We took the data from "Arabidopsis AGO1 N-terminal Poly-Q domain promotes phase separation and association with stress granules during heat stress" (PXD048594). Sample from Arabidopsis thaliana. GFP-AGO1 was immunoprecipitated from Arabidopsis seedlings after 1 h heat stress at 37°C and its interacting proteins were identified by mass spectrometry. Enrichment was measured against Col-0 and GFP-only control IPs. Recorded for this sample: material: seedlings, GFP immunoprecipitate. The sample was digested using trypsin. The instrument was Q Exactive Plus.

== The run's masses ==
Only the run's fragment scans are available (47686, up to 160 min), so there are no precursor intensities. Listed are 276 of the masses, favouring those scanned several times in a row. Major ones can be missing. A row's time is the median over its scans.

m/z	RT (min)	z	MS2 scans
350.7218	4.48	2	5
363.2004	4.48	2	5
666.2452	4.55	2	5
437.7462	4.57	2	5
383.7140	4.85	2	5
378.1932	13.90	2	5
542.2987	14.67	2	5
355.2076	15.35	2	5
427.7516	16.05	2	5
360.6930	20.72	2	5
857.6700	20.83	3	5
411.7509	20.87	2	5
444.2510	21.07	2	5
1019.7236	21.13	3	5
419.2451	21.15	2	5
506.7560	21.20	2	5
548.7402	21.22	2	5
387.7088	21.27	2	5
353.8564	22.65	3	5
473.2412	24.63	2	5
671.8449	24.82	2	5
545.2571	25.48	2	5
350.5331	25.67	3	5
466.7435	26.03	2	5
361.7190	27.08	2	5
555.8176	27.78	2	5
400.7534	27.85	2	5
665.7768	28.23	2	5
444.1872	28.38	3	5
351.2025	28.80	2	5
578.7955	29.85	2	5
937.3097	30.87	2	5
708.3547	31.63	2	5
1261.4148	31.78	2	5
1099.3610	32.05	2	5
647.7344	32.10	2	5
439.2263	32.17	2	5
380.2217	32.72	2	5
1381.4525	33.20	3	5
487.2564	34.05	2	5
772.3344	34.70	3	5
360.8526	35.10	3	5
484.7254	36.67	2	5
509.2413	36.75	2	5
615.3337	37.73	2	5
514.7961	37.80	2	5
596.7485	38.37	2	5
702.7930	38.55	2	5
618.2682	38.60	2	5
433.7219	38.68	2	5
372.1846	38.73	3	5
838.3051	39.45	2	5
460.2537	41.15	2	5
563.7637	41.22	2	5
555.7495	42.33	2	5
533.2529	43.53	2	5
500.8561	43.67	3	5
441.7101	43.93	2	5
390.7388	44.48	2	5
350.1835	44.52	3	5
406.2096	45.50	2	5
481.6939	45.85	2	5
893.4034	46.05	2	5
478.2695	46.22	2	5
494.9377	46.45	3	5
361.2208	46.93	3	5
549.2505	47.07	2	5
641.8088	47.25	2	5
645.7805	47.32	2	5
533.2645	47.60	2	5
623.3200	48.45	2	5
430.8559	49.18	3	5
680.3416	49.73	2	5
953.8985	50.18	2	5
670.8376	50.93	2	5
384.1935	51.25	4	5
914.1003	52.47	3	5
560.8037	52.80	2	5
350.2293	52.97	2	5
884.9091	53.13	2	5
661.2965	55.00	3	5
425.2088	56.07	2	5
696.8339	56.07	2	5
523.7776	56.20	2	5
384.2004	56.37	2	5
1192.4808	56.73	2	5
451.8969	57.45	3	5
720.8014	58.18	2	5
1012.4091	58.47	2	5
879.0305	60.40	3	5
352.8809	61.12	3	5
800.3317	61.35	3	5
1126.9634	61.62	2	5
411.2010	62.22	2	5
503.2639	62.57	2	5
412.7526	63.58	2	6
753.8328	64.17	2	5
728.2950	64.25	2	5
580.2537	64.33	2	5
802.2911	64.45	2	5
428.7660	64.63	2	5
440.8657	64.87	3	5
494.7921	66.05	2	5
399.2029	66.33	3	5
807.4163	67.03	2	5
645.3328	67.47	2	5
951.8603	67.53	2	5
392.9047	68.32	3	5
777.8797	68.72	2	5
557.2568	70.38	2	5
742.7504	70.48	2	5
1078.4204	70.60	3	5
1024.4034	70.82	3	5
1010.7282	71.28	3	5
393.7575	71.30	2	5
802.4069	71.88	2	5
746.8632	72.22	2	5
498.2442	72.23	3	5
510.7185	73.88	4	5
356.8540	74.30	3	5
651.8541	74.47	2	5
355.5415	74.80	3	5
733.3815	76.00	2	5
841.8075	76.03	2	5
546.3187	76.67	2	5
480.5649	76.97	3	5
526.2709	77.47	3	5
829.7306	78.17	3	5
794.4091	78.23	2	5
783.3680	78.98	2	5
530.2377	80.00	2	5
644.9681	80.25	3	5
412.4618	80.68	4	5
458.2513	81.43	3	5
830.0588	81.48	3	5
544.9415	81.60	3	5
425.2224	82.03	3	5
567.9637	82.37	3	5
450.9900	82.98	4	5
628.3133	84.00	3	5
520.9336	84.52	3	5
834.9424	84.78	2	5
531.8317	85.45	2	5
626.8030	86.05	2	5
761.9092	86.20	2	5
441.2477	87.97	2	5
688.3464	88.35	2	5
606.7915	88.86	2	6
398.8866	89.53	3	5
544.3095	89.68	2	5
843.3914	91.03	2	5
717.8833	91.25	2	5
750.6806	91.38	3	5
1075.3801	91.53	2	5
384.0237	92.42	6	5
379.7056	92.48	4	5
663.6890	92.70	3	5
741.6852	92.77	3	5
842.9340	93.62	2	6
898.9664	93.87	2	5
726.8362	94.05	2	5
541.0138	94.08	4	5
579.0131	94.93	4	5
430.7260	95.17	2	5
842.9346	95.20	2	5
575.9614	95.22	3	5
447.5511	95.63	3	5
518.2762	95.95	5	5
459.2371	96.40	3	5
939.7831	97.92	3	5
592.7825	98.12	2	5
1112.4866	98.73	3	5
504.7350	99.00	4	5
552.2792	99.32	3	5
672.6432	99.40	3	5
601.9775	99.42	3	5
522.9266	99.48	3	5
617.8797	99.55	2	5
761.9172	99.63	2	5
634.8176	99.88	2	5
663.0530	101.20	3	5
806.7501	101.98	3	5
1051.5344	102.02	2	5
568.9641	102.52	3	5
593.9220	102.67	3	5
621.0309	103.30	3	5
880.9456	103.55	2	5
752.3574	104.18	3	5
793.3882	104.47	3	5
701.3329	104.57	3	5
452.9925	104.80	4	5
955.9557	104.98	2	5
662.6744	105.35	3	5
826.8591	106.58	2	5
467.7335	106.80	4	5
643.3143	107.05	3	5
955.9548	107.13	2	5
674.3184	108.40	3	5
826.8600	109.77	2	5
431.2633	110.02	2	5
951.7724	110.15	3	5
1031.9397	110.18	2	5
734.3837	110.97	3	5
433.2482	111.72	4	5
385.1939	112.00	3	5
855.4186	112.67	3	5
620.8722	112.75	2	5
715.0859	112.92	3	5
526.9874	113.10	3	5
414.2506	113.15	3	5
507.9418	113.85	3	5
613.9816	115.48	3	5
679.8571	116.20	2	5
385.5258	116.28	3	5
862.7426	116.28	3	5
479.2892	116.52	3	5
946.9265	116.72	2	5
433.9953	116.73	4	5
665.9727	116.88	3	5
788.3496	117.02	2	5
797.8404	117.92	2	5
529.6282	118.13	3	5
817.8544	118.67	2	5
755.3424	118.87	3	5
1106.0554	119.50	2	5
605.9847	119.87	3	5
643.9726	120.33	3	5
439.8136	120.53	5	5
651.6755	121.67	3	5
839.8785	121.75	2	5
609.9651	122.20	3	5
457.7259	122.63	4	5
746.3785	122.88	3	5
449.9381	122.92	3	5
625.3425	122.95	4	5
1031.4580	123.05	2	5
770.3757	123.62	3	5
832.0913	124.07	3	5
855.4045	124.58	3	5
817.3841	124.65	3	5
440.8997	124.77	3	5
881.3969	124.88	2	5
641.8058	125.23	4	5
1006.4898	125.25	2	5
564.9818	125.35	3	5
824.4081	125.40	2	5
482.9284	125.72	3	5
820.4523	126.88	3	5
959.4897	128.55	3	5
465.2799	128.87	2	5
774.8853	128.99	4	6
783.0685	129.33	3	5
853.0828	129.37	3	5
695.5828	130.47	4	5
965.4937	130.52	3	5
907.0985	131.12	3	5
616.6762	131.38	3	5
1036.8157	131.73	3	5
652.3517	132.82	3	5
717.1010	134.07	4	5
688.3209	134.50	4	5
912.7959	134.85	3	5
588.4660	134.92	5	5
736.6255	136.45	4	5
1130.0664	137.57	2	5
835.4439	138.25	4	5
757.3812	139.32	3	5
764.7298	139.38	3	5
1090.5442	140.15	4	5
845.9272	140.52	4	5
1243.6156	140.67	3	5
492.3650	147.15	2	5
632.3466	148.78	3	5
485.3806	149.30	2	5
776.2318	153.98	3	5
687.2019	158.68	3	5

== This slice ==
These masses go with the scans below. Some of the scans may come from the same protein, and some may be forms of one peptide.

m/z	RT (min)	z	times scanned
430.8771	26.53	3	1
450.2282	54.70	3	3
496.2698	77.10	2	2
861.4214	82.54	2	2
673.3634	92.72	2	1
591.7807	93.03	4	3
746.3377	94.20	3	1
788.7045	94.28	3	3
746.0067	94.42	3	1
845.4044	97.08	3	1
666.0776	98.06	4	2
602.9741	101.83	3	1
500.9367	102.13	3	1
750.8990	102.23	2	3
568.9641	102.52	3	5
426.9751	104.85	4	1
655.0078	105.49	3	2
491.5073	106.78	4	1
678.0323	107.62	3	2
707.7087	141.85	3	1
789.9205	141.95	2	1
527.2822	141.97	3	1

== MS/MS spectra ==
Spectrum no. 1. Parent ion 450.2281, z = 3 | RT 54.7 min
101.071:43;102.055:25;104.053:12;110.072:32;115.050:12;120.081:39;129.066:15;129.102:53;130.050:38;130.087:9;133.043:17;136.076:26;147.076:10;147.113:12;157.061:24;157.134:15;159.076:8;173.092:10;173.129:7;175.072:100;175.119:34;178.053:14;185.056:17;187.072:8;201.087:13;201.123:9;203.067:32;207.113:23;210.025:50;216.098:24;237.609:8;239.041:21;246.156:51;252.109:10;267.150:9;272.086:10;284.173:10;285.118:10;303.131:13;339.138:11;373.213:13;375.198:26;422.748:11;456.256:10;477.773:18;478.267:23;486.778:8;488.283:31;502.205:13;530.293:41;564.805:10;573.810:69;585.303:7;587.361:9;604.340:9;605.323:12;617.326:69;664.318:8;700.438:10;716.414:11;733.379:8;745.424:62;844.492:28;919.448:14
Putative peptide: DSSSQVKELEAR 99%
Source protein: COP1-interactive protein 1 (CIP1, F4JZY1)
Annotated peaks:
imm Q 101.071
imm E 102.055
internal EA-CO 173.092
a2 175.072
y1 175.119
b2-H2O 185.056
internal EA 201.087
b2 203.067
internal SQ 216.098
y2 246.156
b3-H2O 272.086
internal SSQ-H2O 285.118
internal SSQ 303.131
y6²⁺ 373.213
y3 375.198
y7²⁺ 422.748
y8-H2O²⁺ 477.773
y8-NH3²⁺ 478.267
y8²⁺ 486.778
y4 488.283
y9²⁺ 530.293
y10-H2O²⁺ 564.805
y10²⁺ 573.810
y5 617.326
y6 745.424
y7 844.492

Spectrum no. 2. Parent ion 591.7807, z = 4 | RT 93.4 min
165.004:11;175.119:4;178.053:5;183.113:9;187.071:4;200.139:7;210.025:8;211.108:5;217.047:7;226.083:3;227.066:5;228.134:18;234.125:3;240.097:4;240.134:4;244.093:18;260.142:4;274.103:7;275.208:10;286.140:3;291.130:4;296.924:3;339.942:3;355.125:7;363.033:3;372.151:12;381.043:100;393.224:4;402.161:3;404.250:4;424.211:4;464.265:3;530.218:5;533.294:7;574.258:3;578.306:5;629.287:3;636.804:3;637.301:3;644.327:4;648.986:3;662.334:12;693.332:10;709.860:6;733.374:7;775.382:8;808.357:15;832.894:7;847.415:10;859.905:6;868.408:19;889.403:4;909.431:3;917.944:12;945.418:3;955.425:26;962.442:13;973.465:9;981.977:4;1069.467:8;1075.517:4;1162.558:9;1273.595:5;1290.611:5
Putative peptide: SADQQVADMKQSLDNAEEEKK 99%
Source protein: COP1-interactive protein 1 (CIP1, F4JZY1)
Annotated peaks:
b3 274.103
y2 275.208
internal VAD 286.140
internal DQQ 372.151
b4 402.161
y3 404.250
y7²⁺ 424.211
b5 530.218
y4 533.294
b6 629.287
y11-H2O²⁺ 636.804
y11-NH3²⁺ 637.301
y5-H2O 644.327
y5 662.334
y12²⁺ 709.860
y6 733.374
y13²⁺ 775.382
y14²⁺ 832.894
y7 847.415
y15-NH3²⁺ 859.905
y15²⁺ 868.408
y16-NH3²⁺ 909.431
y16²⁺ 917.944
y8-NH3 945.418
y8 962.442
y17-NH3²⁺ 973.465
y17²⁺ 981.977
y9 1075.517
y10 1162.558
y11-NH3 1273.595
y11 1290.611

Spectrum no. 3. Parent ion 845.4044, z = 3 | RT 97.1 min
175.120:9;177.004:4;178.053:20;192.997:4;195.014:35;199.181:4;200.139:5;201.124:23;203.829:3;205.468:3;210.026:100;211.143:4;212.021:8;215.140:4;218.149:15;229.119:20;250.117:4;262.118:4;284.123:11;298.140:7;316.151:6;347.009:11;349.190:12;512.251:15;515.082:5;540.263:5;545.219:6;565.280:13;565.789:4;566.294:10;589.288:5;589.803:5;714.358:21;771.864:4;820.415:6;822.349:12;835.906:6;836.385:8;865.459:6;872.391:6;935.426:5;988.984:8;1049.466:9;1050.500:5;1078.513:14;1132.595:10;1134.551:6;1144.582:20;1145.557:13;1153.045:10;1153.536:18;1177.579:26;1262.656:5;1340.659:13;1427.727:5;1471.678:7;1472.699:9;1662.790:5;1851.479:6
Putative peptide: VESAEEQVKELNQNLNSSEEEK selected as M+1 75% / VESAEEQVKELN(+0.98)QNLNSSEEEK 10% / another sequence or form 15%
Deamidation and a 13C precursor both add about 1 Da.
Source protein: COP1-interactive protein 1 (CIP1, F4JZY1)
Annotated peaks for the leading candidate:
a2 201.124
b2 229.119
b3-H2O 298.140
b3 316.151
b10²⁺ 565.280
y7 822.349
b8 872.391
y8 935.426
y9 1049.466
y20²⁺ 1153.045

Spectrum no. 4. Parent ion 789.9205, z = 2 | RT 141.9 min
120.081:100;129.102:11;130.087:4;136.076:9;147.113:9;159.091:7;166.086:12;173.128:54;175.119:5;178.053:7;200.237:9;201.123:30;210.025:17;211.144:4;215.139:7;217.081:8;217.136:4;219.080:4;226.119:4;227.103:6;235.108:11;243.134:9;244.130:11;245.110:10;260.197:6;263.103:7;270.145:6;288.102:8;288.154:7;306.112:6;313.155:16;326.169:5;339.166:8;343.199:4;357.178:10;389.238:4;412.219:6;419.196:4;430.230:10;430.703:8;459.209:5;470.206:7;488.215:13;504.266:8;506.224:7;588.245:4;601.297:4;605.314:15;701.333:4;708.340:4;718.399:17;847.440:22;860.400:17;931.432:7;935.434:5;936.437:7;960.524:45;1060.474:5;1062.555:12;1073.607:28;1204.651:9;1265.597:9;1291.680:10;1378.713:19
Putative peptide: SLSSMILEITDELK 99%
Source protein: COP1-interactive protein 1 (CIP1, F4JZY1)
Annotated peaks:
y1-H2O 129.102
y1-NH3 130.087
y1 147.113
a2 173.128
b2 201.123
internal IT 215.139
internal TD 217.081
internal SM 219.080
internal LE 243.134
y2 260.197
b3-H2O 270.145
internal SSM-H2O 288.102
b3 288.154
internal SSM 306.112
b4-H2O 357.178
y3 389.238
internal LSSM 419.196
internal EITD 459.209
b5-H2O 488.215
y4 504.266
b5 506.224
b6-H2O 601.297
y5 605.314
y6 718.399
y7 847.440
y8 960.524
y9 1073.607
y10 1204.651
y11 1291.680
y12 1378.713

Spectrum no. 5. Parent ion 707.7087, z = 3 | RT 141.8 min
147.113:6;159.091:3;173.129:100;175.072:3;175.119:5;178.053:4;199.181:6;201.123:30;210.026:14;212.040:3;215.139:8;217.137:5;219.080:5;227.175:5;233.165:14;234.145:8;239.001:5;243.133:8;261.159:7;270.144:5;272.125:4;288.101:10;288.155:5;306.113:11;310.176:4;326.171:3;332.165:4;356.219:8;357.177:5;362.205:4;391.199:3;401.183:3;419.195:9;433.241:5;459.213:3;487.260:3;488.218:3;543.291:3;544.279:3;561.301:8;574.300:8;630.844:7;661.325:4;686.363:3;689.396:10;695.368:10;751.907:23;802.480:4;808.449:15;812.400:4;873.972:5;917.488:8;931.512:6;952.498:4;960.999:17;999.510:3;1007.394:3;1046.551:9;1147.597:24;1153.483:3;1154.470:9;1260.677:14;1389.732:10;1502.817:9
Relative to scan 4, this peptide measures about 542.28 Da heavier. Recurring here: that scan's b2, b3 and y1. Moved by the same mass: scan 4's y2 to 802.480 (y7 here), y3 to 931.512 (y8 here), y4 to 1046.551 (y9 here), y5 to 1147.597 (y10 here), y6 to 1260.677 (y11 here).
Putative peptide: SLSSMILEITDELKQAQSK 99%
Source protein: COP1-interactive protein 1 (CIP1, F4JZY1)
Annotated peaks:
y1 147.113
a2 173.129
internal SS 175.072
internal IL-CO 199.181
b2 201.123
internal IT 215.139
internal SM 219.080
internal IL 227.175
y2 234.145
internal LE 243.133
b3-H2O 270.144
internal SSM-H2O 288.101
b3 288.155
internal SSM 306.113
internal SMI 332.165
internal ILE 356.219
b4-H2O 357.177
y3 362.205
internal LSSM 419.195
y4 433.241
internal MILE 487.260
b5-H2O 488.218
y5-H2O 543.291
y5-NH3 544.279
y5 561.301
y10²⁺ 574.300
y11²⁺ 630.844
y12-H2O²⁺ 686.363
y6 689.396
y12²⁺ 695.368
y13²⁺ 751.907
y7 802.480
y14²⁺ 808.449
y15²⁺ 873.972
y16²⁺ 917.488
y8 931.512
y17-NH3²⁺ 952.498
y17²⁺ 960.999
y9 1046.551
y10 1147.597
y11 1260.677
y12 1389.732
y13 1502.817

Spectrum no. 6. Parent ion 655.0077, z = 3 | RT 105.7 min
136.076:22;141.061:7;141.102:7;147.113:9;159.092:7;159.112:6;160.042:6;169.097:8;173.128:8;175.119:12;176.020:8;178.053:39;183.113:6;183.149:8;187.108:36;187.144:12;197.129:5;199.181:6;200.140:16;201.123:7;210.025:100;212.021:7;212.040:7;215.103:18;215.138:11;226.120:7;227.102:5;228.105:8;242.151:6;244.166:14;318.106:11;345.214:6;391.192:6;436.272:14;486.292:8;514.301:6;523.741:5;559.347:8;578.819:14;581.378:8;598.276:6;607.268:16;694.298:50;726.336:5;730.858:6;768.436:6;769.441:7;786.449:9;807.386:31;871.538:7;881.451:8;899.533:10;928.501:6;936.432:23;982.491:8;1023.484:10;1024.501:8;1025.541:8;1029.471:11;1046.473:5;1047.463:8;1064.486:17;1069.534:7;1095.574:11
Putative peptide: IKRAESTIQELSSESER 99%
Source protein: COP1-interactive protein 1 (CIP1, F4JZY1)
Annotated peaks:
y1 175.119
y3 391.192
b9²⁺ 514.301
y9-H2O²⁺ 523.741
b10²⁺ 578.819
y5 607.268
y6 694.298
b7-H2O 768.436
b7 786.449
y7 807.386
a8 871.538
b8 899.533
y8 936.432
y9-H2O 1046.473
y9-NH3 1047.463
y9 1064.486

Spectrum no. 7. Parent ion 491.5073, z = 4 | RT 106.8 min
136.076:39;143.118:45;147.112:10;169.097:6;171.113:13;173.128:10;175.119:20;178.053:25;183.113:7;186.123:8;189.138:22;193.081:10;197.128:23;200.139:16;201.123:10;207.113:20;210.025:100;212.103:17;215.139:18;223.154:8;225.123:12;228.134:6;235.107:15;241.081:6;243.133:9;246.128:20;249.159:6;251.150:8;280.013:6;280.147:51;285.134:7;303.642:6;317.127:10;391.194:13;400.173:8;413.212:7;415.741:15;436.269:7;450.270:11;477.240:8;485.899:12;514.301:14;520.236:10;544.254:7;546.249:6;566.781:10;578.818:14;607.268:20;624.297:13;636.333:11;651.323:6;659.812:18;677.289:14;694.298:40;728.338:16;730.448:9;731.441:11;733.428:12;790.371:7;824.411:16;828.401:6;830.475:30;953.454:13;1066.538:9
The same neutral mass as scan 6, at another charge. Recurring here: scan 6's b9²⁺, b10²⁺, y1, y3, y5 and y6.
Putative peptide: IKRAESTIQELSSESER 99%
Source protein: COP1-interactive protein 1 (CIP1, F4JZY1)
Annotated peaks:
y1 175.119
y3 391.194
b8²⁺ 450.270
b9²⁺ 514.301
y4 520.236
b10²⁺ 578.818
y5 607.268
y6 694.298
Likely co-fragmented peptide: NIANMVPPFDKVK (3+), giving y1 147.112, b2 228.134, b4 413.212, b5 544.254, y6 733.428, y7 830.475

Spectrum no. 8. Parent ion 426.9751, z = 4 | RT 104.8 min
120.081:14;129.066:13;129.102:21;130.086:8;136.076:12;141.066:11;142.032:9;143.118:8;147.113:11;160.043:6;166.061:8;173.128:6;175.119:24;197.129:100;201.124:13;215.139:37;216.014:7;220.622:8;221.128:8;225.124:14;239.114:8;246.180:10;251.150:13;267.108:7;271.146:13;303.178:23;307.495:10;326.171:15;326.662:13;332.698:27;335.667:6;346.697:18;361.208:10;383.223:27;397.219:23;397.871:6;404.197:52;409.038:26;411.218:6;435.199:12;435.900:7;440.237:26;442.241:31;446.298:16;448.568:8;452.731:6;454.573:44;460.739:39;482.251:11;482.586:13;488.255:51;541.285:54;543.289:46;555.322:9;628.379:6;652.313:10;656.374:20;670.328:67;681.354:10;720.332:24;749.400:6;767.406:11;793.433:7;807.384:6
Putative peptide: ELTGLRDIHETHQR 99%
Source protein: COP1-interactive protein 1 (CIP1, F4JZY1)
Annotated peaks:
y1 175.119
a2 215.139
y3²⁺ 220.622
b2-H2O 225.124
internal TH 239.114
internal IH 251.150
internal HE 267.108
y4²⁺ 271.146
y2 303.178
y7³⁺ 307.495
b3-H2O 326.171
y5-H2O²⁺ 326.662
y5²⁺ 335.667
y9³⁺ 397.871
y6²⁺ 404.197
y3 440.237
internal GLRD 442.241
y11³⁺ 454.573
y7²⁺ 460.739
y12³⁺ 488.255
y4 541.285
y5-H2O 652.313
y5 670.328
y11²⁺ 681.354
b7-H2O 767.406
y6 807.384

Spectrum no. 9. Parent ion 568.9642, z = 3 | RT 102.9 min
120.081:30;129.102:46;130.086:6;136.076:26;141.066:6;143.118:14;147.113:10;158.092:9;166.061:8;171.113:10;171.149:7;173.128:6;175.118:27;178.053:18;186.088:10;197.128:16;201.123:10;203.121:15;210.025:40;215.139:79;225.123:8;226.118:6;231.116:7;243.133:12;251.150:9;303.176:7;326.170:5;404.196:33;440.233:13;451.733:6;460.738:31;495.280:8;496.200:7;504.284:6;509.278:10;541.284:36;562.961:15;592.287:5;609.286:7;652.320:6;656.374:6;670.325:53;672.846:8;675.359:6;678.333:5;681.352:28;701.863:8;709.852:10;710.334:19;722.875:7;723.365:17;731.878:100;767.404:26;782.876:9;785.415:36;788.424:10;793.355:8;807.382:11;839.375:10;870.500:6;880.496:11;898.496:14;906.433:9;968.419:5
Same neutral mass as scan 8, at another charge, but 2 min earlier. The peaks in common include that scan's y2, y3, y4, y5, y6, y6²⁺, y7²⁺ and y11²⁺.
Putative peptide: ELTGLRDIHETHQR 98%
Source protein: COP1-interactive protein 1 (CIP1, F4JZY1)
Annotated peaks:
internal GL-CO 143.118
y1-NH3 158.092
internal GL 171.113
y1 175.118
a2 215.139
b2-H2O 225.123
b2 243.133
internal IH 251.150
y2 303.176
b3-H2O 326.170
y6²⁺ 404.196
y3 440.233
y7-H2O²⁺ 451.733
y7²⁺ 460.738
b9-H2O²⁺ 509.278
y4 541.284
precursor-H2O³⁺ 562.961
y5-H2O 652.320
y5 670.325
y11-NH3²⁺ 672.846
y11²⁺ 681.352
b12²⁺ 701.863
y12-H2O²⁺ 722.875
y12-NH3²⁺ 723.365
y12²⁺ 731.878
b7-H2O 767.404
b7 785.415
y13²⁺ 788.424
y6 807.382
a8 870.500
b8-H2O 880.496
b8 898.496

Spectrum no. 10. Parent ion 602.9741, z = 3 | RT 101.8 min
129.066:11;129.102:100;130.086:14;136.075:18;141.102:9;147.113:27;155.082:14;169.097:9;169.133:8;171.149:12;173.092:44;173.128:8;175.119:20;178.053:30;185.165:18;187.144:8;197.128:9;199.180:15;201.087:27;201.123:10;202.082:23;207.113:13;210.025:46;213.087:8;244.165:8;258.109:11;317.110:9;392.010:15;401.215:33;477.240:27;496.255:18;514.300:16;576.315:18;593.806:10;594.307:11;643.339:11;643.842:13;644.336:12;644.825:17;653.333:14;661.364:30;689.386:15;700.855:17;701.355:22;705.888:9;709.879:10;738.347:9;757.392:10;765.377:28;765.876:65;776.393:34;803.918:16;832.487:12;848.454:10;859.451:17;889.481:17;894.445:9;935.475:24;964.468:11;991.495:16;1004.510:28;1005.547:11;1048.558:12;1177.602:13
Putative peptide: AESTIQELSSESERLK 99%
Source protein: COP1-interactive protein 1 (CIP1, F4JZY1)
Annotated peaks:
y1-H2O 129.102
y1-NH3 130.086
y1 147.113
a2 173.092
b2 201.087
y11-H2O²⁺ 644.336
y11-NH3²⁺ 644.825
y11²⁺ 653.333
y12-NH3²⁺ 701.355
y12²⁺ 709.879
y14²⁺ 803.918
y7 848.454
y8 935.475
y9 1048.558
y10 1177.602

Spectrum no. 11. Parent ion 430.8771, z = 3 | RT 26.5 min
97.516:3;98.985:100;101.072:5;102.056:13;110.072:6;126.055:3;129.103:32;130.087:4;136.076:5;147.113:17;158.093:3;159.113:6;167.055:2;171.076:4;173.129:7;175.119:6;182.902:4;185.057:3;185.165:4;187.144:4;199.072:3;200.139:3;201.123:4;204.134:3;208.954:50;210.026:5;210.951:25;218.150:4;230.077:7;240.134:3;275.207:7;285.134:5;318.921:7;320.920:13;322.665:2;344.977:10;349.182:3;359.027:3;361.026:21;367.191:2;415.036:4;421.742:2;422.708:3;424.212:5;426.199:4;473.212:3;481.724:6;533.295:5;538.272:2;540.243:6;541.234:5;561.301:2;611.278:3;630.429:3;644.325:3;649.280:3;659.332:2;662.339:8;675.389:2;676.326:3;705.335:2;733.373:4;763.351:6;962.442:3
Compared with scan 2, this peptide measures about 1073.48 Da lighter. The peaks in common include scan 2's y2, y4, y5, y6, y7²⁺ and y8.
Putative peptide: QSLDNAEEEKK 99%
Source protein: COP1-interactive protein 1 (CIP1, F4JZY1)
Annotated peaks:
a1 101.072
imm E 102.056
y1-H2O 129.103
y1-NH3 130.087
y1 147.113
b2-NH3 199.072
y2 275.207
y5-H2O²⁺ 322.665
y6²⁺ 367.191
y7²⁺ 424.212
b4-H2O 426.199
y8-NH3²⁺ 473.212
y8²⁺ 481.724
y4 533.295
y9²⁺ 538.272
b5-H2O 540.243
b5-NH3 541.234
b6-H2O 611.278
y5-H2O 644.325
y5 662.339
y6 733.373
y8 962.442

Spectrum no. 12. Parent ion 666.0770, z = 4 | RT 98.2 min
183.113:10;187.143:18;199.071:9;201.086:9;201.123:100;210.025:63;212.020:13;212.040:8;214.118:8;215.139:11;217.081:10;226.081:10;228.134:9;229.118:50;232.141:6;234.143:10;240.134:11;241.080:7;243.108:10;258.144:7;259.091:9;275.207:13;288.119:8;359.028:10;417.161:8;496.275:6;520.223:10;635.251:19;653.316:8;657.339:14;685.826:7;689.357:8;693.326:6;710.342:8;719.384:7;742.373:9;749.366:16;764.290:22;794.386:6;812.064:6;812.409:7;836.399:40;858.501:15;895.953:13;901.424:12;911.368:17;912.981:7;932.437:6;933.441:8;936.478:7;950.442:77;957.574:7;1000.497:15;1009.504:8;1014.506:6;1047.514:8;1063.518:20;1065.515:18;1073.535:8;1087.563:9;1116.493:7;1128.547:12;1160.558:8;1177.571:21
Putative peptide: VESAEEQVKELNQNLNSSEEEKK 99%
Source protein: COP1-interactive protein 1 (CIP1, F4JZY1)
Annotated peaks:
internal ES-H2O 199.071
internal AE 201.086
a2 201.123
internal ES 217.081
internal QV 228.134
b2 229.118
internal EE-H2O 241.080
internal NQ 243.108
y4-H2O²⁺ 258.144
internal EE 259.091
y2 275.207
internal ESA 288.119
internal ESAE 417.161
y11²⁺ 653.316
y12²⁺ 710.342
y6 749.366
y7 836.399
y8-H2O 932.437
y16-NH3²⁺ 936.478
y8 950.442
b9 1000.497
y9 1063.518
y18²⁺ 1073.535
y10 1177.571

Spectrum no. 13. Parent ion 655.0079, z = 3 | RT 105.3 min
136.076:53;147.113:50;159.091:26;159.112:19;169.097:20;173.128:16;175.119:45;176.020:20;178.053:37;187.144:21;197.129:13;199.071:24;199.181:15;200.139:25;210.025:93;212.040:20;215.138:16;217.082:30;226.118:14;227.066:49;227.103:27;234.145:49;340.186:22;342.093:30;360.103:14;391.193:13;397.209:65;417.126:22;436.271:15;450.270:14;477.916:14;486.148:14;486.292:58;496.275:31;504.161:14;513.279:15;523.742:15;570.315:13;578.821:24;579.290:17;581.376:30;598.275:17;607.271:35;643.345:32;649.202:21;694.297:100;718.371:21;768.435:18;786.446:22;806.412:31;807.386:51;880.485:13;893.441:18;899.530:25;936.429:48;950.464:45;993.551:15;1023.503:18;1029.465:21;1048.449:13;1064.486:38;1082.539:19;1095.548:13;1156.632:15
Same precursor as scan 6 and at about the same time. Shared peaks include that scan's b10²⁺, y1, y3, y5, y6, y7, y8 and y9.
Putative peptide: IKRAESTIQELSSESER 99%
Source protein: COP1-interactive protein 1 (CIP1, F4JZY1)
Annotated peaks:
y1 175.119
y3 391.193
b8²⁺ 450.270
y9-H2O²⁺ 523.742
b10²⁺ 578.821
y5 607.271
y6 694.297
b7-H2O 768.435
b7 786.446
y7 807.386
b8 899.530
y8 936.429
y9 1064.486
b10 1156.632

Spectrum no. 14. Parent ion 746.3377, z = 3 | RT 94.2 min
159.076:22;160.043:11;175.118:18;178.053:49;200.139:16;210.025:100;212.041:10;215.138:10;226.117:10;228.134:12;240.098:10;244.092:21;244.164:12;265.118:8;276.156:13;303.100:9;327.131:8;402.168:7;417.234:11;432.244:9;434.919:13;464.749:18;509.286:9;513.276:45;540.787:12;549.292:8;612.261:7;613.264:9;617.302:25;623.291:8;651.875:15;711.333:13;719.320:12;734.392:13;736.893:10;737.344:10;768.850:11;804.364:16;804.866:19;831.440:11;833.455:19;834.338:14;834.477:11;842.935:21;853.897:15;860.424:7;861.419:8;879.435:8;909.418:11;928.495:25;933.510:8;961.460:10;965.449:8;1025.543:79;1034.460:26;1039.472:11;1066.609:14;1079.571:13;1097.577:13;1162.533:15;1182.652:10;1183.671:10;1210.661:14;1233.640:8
Putative peptide: SADQQVADMKQSLDNAEEEK selected as M+1 98%
Source protein: COP1-interactive protein 1 (CIP1, F4JZY1)
Annotated peaks:
b2 159.076
y2 276.156
b4 402.168
b6-NH3 612.261
b6-NH3 13C 613.264
y12²⁺ 711.333
y6 719.320
y13²⁺ 768.850
y14²⁺ 804.364
y14²⁺ 13C 804.866
y7 834.338
y15²⁺ 853.897
y16-NH3²⁺ 909.418
y9 1034.460
y18²⁺ 1039.472
y10 1162.533

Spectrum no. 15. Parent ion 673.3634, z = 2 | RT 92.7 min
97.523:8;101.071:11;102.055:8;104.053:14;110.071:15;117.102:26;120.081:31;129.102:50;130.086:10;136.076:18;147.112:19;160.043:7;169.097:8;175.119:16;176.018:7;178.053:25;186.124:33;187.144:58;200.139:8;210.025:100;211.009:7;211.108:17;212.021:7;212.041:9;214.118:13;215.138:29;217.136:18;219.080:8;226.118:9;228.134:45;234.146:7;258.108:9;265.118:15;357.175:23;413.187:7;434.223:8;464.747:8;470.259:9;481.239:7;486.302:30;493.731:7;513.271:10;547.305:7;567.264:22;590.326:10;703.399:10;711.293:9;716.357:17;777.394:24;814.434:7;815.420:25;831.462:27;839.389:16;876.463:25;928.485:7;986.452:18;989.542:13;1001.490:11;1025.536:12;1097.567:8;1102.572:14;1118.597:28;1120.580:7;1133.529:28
Putative peptide: VQELVTELAESK 99%
Source protein: COP1-interactive protein 1 (CIP1, F4JZY1)
Annotated peaks:
imm Q 101.071
imm E 102.055
y1-H2O 129.102
y1-NH3 130.086
y1 147.112
a2 200.139
b2-NH3 211.108
b2 228.134
y2 234.146
b3 357.175
y4 434.223
b4 470.259
y5 547.305
y7 777.394
y8 876.463
y9 989.542
y10 1118.597
Likely co-fragmented peptide: TIFFKDDGNYK (2+), giving b2 215.138, y4 481.239, y6 711.293, y7 839.389, y8 986.452, y9 1133.529

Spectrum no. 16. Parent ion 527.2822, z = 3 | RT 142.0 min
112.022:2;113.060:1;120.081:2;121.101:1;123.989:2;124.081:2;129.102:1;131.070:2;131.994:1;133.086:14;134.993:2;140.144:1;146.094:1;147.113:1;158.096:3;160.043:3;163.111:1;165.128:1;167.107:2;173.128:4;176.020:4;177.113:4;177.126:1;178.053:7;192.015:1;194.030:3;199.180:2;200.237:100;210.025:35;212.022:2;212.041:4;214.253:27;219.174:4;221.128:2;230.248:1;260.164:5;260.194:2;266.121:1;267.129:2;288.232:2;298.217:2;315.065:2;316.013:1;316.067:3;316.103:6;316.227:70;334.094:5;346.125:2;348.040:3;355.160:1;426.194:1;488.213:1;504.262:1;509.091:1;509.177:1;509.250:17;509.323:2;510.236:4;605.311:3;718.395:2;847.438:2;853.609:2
Putative peptide: SLSSMILEITDELK selected as M+1 90%
Source protein: COP1-interactive protein 1 (CIP1, F4JZY1)
Annotated peaks:
y1-H2O 129.102
y1 147.113
a2 173.128
a3 260.164
y2 260.194
b5-H2O 488.213
y4 504.262
y5 605.311
y6 718.395
y7 847.438

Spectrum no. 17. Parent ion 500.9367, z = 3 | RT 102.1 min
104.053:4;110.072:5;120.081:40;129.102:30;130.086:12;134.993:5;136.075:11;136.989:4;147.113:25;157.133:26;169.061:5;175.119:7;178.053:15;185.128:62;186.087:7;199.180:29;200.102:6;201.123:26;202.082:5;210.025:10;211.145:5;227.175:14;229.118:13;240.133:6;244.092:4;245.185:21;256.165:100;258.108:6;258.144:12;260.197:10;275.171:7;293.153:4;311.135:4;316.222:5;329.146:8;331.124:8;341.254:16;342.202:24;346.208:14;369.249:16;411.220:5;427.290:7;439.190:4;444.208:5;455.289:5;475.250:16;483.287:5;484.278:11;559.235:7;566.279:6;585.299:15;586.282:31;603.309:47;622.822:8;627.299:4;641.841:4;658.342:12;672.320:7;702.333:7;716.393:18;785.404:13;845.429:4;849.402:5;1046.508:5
Putative peptide: ILDISNEIQEAQK 99%
Source protein: COP1-interactive protein 1 (CIP1, F4JZY1)
Annotated peaks:
y1-H2O 129.102
y1-NH3 130.086
y1 147.113
a2 199.180
b2 227.175
y2-NH3 258.144
y2 275.171
y5-H2O²⁺ 293.153
internal QEA-H2O 311.135
internal QEA 329.146
internal SNE 331.124
b3 342.202
y3 346.208
a4 427.290
internal ISNE 444.208
b4 455.289
y4 475.250
y5-H2O 585.299
y5-NH3 586.282
y5 603.309
y6 716.393
b7 785.404
y7 845.429
y9 1046.508

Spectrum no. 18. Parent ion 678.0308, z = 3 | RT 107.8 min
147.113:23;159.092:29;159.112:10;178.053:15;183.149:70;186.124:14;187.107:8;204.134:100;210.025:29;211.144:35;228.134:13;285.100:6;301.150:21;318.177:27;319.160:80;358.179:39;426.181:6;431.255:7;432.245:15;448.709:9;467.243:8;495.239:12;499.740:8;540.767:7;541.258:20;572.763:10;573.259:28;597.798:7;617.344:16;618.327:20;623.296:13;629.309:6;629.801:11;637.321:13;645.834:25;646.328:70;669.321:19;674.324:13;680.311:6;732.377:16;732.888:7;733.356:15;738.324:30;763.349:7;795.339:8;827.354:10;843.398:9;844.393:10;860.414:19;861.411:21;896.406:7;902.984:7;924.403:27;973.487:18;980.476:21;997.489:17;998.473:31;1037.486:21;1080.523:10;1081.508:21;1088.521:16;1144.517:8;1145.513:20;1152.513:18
Putative peptide: VQELVTELAESKDTLTQK 60% / another sequence or form 40%
Source protein: COP1-interactive protein 1 (CIP1, F4JZY1), if the peptide is right
Annotated peaks:
y1 147.113
b2 228.134
y11²⁺ 617.344
y13²⁺ 732.377
y16²⁺ 902.984

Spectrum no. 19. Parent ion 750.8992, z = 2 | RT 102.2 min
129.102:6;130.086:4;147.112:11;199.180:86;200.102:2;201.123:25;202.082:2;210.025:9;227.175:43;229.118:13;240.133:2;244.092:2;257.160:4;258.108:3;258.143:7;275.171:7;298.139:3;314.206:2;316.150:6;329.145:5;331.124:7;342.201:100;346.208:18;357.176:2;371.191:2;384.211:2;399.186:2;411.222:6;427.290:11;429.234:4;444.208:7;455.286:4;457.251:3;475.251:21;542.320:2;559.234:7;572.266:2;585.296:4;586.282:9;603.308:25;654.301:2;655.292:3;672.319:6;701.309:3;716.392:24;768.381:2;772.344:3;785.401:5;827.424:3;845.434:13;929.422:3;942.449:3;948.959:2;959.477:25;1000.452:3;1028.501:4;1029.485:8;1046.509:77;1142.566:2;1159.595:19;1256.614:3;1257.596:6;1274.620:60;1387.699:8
Same neutral mass as scan 17, at another charge and at about the same time. Recurring here: scan 17's y1, y2, y3, y4, y5, y6, y7 and y9.
Putative peptide: ILDISNEIQEAQK 99%
Source protein: COP1-interactive protein 1 (CIP1, F4JZY1)
Annotated peaks:
y1-H2O 129.102
y1-NH3 130.086
y1 147.112
a2 199.180
internal AQ 200.102
internal IS 201.123
internal SN 202.082
b2 227.175
internal LD 229.118
internal NE 244.092
y2-H2O 257.160
internal QE 258.108
y2-NH3 258.143
y2 275.171
internal DIS-H2O 298.139
a3 314.206
internal DIS 316.150
internal QEA 329.145
internal SNE 331.124
b3 342.201
y3 346.208
internal NEI 357.176
internal EIQ 371.191
a4 427.290
internal LDIS 429.234
internal ISNE 444.208
b4 455.286
y4 475.251
b5 542.320
y5-H2O 585.296
y5-NH3 586.282
y5 603.308
y6 716.392
b7-NH3 768.381
b7 785.401
y7-H2O 827.424
y7 845.434
y8-NH3 942.449
y8 959.477
y9-H2O 1028.501
y9-NH3 1029.485
y9 1046.509
y10-NH3 1142.566
y10 1159.595
y11-H2O 1256.614
y11-NH3 1257.596
y11 1274.620
y12 1387.699

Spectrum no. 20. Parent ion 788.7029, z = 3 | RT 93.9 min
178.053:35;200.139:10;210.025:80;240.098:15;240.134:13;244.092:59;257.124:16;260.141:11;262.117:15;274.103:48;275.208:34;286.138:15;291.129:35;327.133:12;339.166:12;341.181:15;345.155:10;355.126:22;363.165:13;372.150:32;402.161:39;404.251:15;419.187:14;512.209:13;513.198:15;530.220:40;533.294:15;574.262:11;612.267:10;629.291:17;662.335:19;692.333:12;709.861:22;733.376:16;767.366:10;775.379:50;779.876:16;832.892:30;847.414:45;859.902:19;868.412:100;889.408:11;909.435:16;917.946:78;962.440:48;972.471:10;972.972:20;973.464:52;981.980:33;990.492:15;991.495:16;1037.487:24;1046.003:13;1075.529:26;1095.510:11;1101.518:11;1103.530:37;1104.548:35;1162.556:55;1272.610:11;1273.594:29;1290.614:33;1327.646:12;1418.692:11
Same neutral mass as scan 2, in a different charge state. Recurring here: that scan's y10, y11, y12²⁺, y13²⁺, y14²⁺, y15²⁺, y16²⁺ and y17²⁺.
Putative peptide: SADQQVADMKQSLDNAEEEKK 99%
Source protein: COP1-interactive protein 1 (CIP1, F4JZY1)
Annotated peaks:
internal DQ 244.092
internal QQ 257.124
internal MK 260.141
b3 274.103
y2 275.208
internal VAD 286.138
internal DQQ 372.150
b4 402.161
y3 404.251
b5-H2O 512.209
b5-NH3 513.198
b5 530.220
y4 533.294
b6-NH3 612.267
b6 629.291
y5 662.335
y12²⁺ 709.861
y6 733.376
y13²⁺ 775.379
y14²⁺ 832.892
y7 847.414
y15-NH3²⁺ 859.902
y15²⁺ 868.412
y16-NH3²⁺ 909.435
y16²⁺ 917.946
y8 962.440
y17-H2O²⁺ 972.972
y17-NH3²⁺ 973.464
y17²⁺ 981.980
y18-NH3²⁺ 1037.487
y18²⁺ 1046.003
y9 1075.529
y10 1162.556
y11-H2O 1272.610
y11-NH3 1273.594
y11 1290.614

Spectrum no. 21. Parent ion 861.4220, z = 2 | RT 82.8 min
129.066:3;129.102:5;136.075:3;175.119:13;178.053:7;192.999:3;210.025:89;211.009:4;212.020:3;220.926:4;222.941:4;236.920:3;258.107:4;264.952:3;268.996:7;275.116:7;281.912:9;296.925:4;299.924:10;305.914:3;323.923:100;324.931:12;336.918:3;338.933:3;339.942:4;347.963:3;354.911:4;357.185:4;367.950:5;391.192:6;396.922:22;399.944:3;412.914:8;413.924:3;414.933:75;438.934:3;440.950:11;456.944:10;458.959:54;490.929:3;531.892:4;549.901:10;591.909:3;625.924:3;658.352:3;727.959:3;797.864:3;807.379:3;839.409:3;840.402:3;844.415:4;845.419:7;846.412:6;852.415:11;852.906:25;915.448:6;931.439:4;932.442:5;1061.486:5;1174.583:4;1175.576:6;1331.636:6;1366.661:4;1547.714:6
Relative to scan 6, the neutral mass is about 241.17 Da lighter. The peaks in common include scan 6's y1, y3 and y7. Moved by the same mass: that scan's b8 to 658.352 (b6 here).
Putative peptide: RAESTIQELSSESER 90%
Source protein: COP1-interactive protein 1 (CIP1, F4JZY1)
Annotated peaks:
y1 175.119
b3 357.185
y3 391.192
b6 658.352
y7 807.379
precursor-H2O²⁺ 852.415
precursor-NH3²⁺ 852.906
b8 915.448
b12 1331.636
b14 1547.714

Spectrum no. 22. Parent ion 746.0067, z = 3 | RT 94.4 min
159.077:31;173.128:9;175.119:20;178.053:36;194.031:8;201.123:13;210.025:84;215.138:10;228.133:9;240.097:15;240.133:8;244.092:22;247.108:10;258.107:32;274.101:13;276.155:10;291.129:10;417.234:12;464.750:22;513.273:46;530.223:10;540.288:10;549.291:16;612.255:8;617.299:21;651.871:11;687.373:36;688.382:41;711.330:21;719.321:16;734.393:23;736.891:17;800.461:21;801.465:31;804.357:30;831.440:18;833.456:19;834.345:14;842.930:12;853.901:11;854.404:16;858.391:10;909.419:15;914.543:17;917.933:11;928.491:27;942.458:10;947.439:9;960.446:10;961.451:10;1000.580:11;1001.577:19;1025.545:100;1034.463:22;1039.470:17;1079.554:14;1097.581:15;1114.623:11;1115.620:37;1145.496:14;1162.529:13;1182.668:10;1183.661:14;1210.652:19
Compared with scan 20, this peptide measures about 128.09 Da lighter. Shared peaks include scan 20's b3 and b5. Shifted by that mass: scan 20's y3 to 276.155 (y2 here), y7 to 719.321 (y6 here), y8 to 834.345 (y7 here), y9 to 947.439 (y8 here), y10 to 1034.463 (y9 here).
Putative peptide: SADQQVADMKQSLDNAEEEK 99%
Source protein: COP1-interactive protein 1 (CIP1, F4JZY1)
Annotated peaks:
b2 159.077
b3 274.101
y2 276.155
b5 530.223
b6-NH3 612.255
y12²⁺ 711.330
y6 719.321
y14²⁺ 804.357
y7 834.345
y15²⁺ 853.901
y15²⁺ 13C 854.404
y16-NH3²⁺ 909.419
y16²⁺ 917.933
y8 947.439
y9 1034.463
y18²⁺ 1039.470
y10-NH3 1145.496
y10 1162.529

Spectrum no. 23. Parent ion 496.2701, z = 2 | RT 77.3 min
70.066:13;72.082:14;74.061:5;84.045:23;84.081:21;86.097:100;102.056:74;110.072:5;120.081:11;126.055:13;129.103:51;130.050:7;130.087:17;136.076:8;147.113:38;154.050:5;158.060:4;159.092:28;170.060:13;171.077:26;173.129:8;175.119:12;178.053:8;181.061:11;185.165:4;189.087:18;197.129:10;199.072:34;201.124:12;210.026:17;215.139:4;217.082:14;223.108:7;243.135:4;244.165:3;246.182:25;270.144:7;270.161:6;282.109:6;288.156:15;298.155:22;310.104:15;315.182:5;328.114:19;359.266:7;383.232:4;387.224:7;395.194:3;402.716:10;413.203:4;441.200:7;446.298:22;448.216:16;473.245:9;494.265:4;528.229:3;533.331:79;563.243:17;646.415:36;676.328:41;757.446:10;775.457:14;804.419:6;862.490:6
Putative peptide: ESELSSLVK 99%
Source protein: COP1-interactive protein 1 (CIP1, F4JZY1)
Annotated peaks:
imm V 72.082
imm E-H2O 84.045
imm K-NH3 84.081
imm L/I 86.097
a1 102.056
y1-H2O 129.103
y1-NH3 130.087
y1 147.113
internal LS-CO 173.129
a2 189.087
b2-H2O 199.072
internal LS 201.124
y4-NH3²⁺ 215.139
b2 217.082
internal EL 243.135
y2 246.182
internal LSS-H2O 270.144
internal LSS 288.156
b3-H2O 328.114
y3 359.266
internal SSLV 387.224
b4-H2O 441.200
y4 446.298
b5-H2O 528.229
y5 533.331
y6 646.415
y7-H2O 757.446
y7 775.457
y8 862.490

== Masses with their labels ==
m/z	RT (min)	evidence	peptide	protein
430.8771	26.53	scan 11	QSLDNAEEEKK	CIP1
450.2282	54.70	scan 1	DSSSQVKELEAR	CIP1
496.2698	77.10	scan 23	ESELSSLVK	CIP1
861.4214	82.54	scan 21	RAESTIQELSSESER	CIP1
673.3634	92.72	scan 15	VQELVTELAESK	CIP1
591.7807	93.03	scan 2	SADQQVADMKQSLDNAEEEKK	CIP1
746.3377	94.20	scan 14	SADQQVADMKQSLDNAEEEK selected as M+1	CIP1
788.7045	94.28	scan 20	SADQQVADMKQSLDNAEEEKK	CIP1
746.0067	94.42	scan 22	SADQQVADMKQSLDNAEEEK	CIP1
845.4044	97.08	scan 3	VESAEEQVKELNQNLNSSEEEK selected as M+1 (uncertain)	CIP1
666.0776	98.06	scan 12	VESAEEQVKELNQNLNSSEEEKK	CIP1
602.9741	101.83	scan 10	AESTIQELSSESERLK	CIP1
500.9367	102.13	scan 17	ILDISNEIQEAQK	CIP1
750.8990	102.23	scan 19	ILDISNEIQEAQK	CIP1
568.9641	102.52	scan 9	ELTGLRDIHETHQR	CIP1
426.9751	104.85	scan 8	ELTGLRDIHETHQR	CIP1
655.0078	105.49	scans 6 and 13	IKRAESTIQELSSESER	CIP1
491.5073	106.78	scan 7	IKRAESTIQELSSESER	CIP1
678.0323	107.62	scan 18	VQELVTELAESKDTLTQK (uncertain)	CIP1, if the peptide is right
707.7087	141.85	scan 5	SLSSMILEITDELKQAQSK	CIP1
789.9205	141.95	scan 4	SLSSMILEITDELK	CIP1
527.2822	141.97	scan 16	SLSSMILEITDELK selected as M+1	CIP1

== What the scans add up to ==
- Scans 1, 2, 3, 4, 5, 6, 7, 8, 9, 10, 11, 12, 13, 14, 15, 16, 17, 19, 20, 21, 22 and 23: 15 peptides of COP1-interactive protein 1 (CIP1, F4JZY1). These scans cover residues 680-709, 715-727, 749-762, 798-828, 851-885 and 898-916 of its 1586 residues. Scan 18 may belong here too.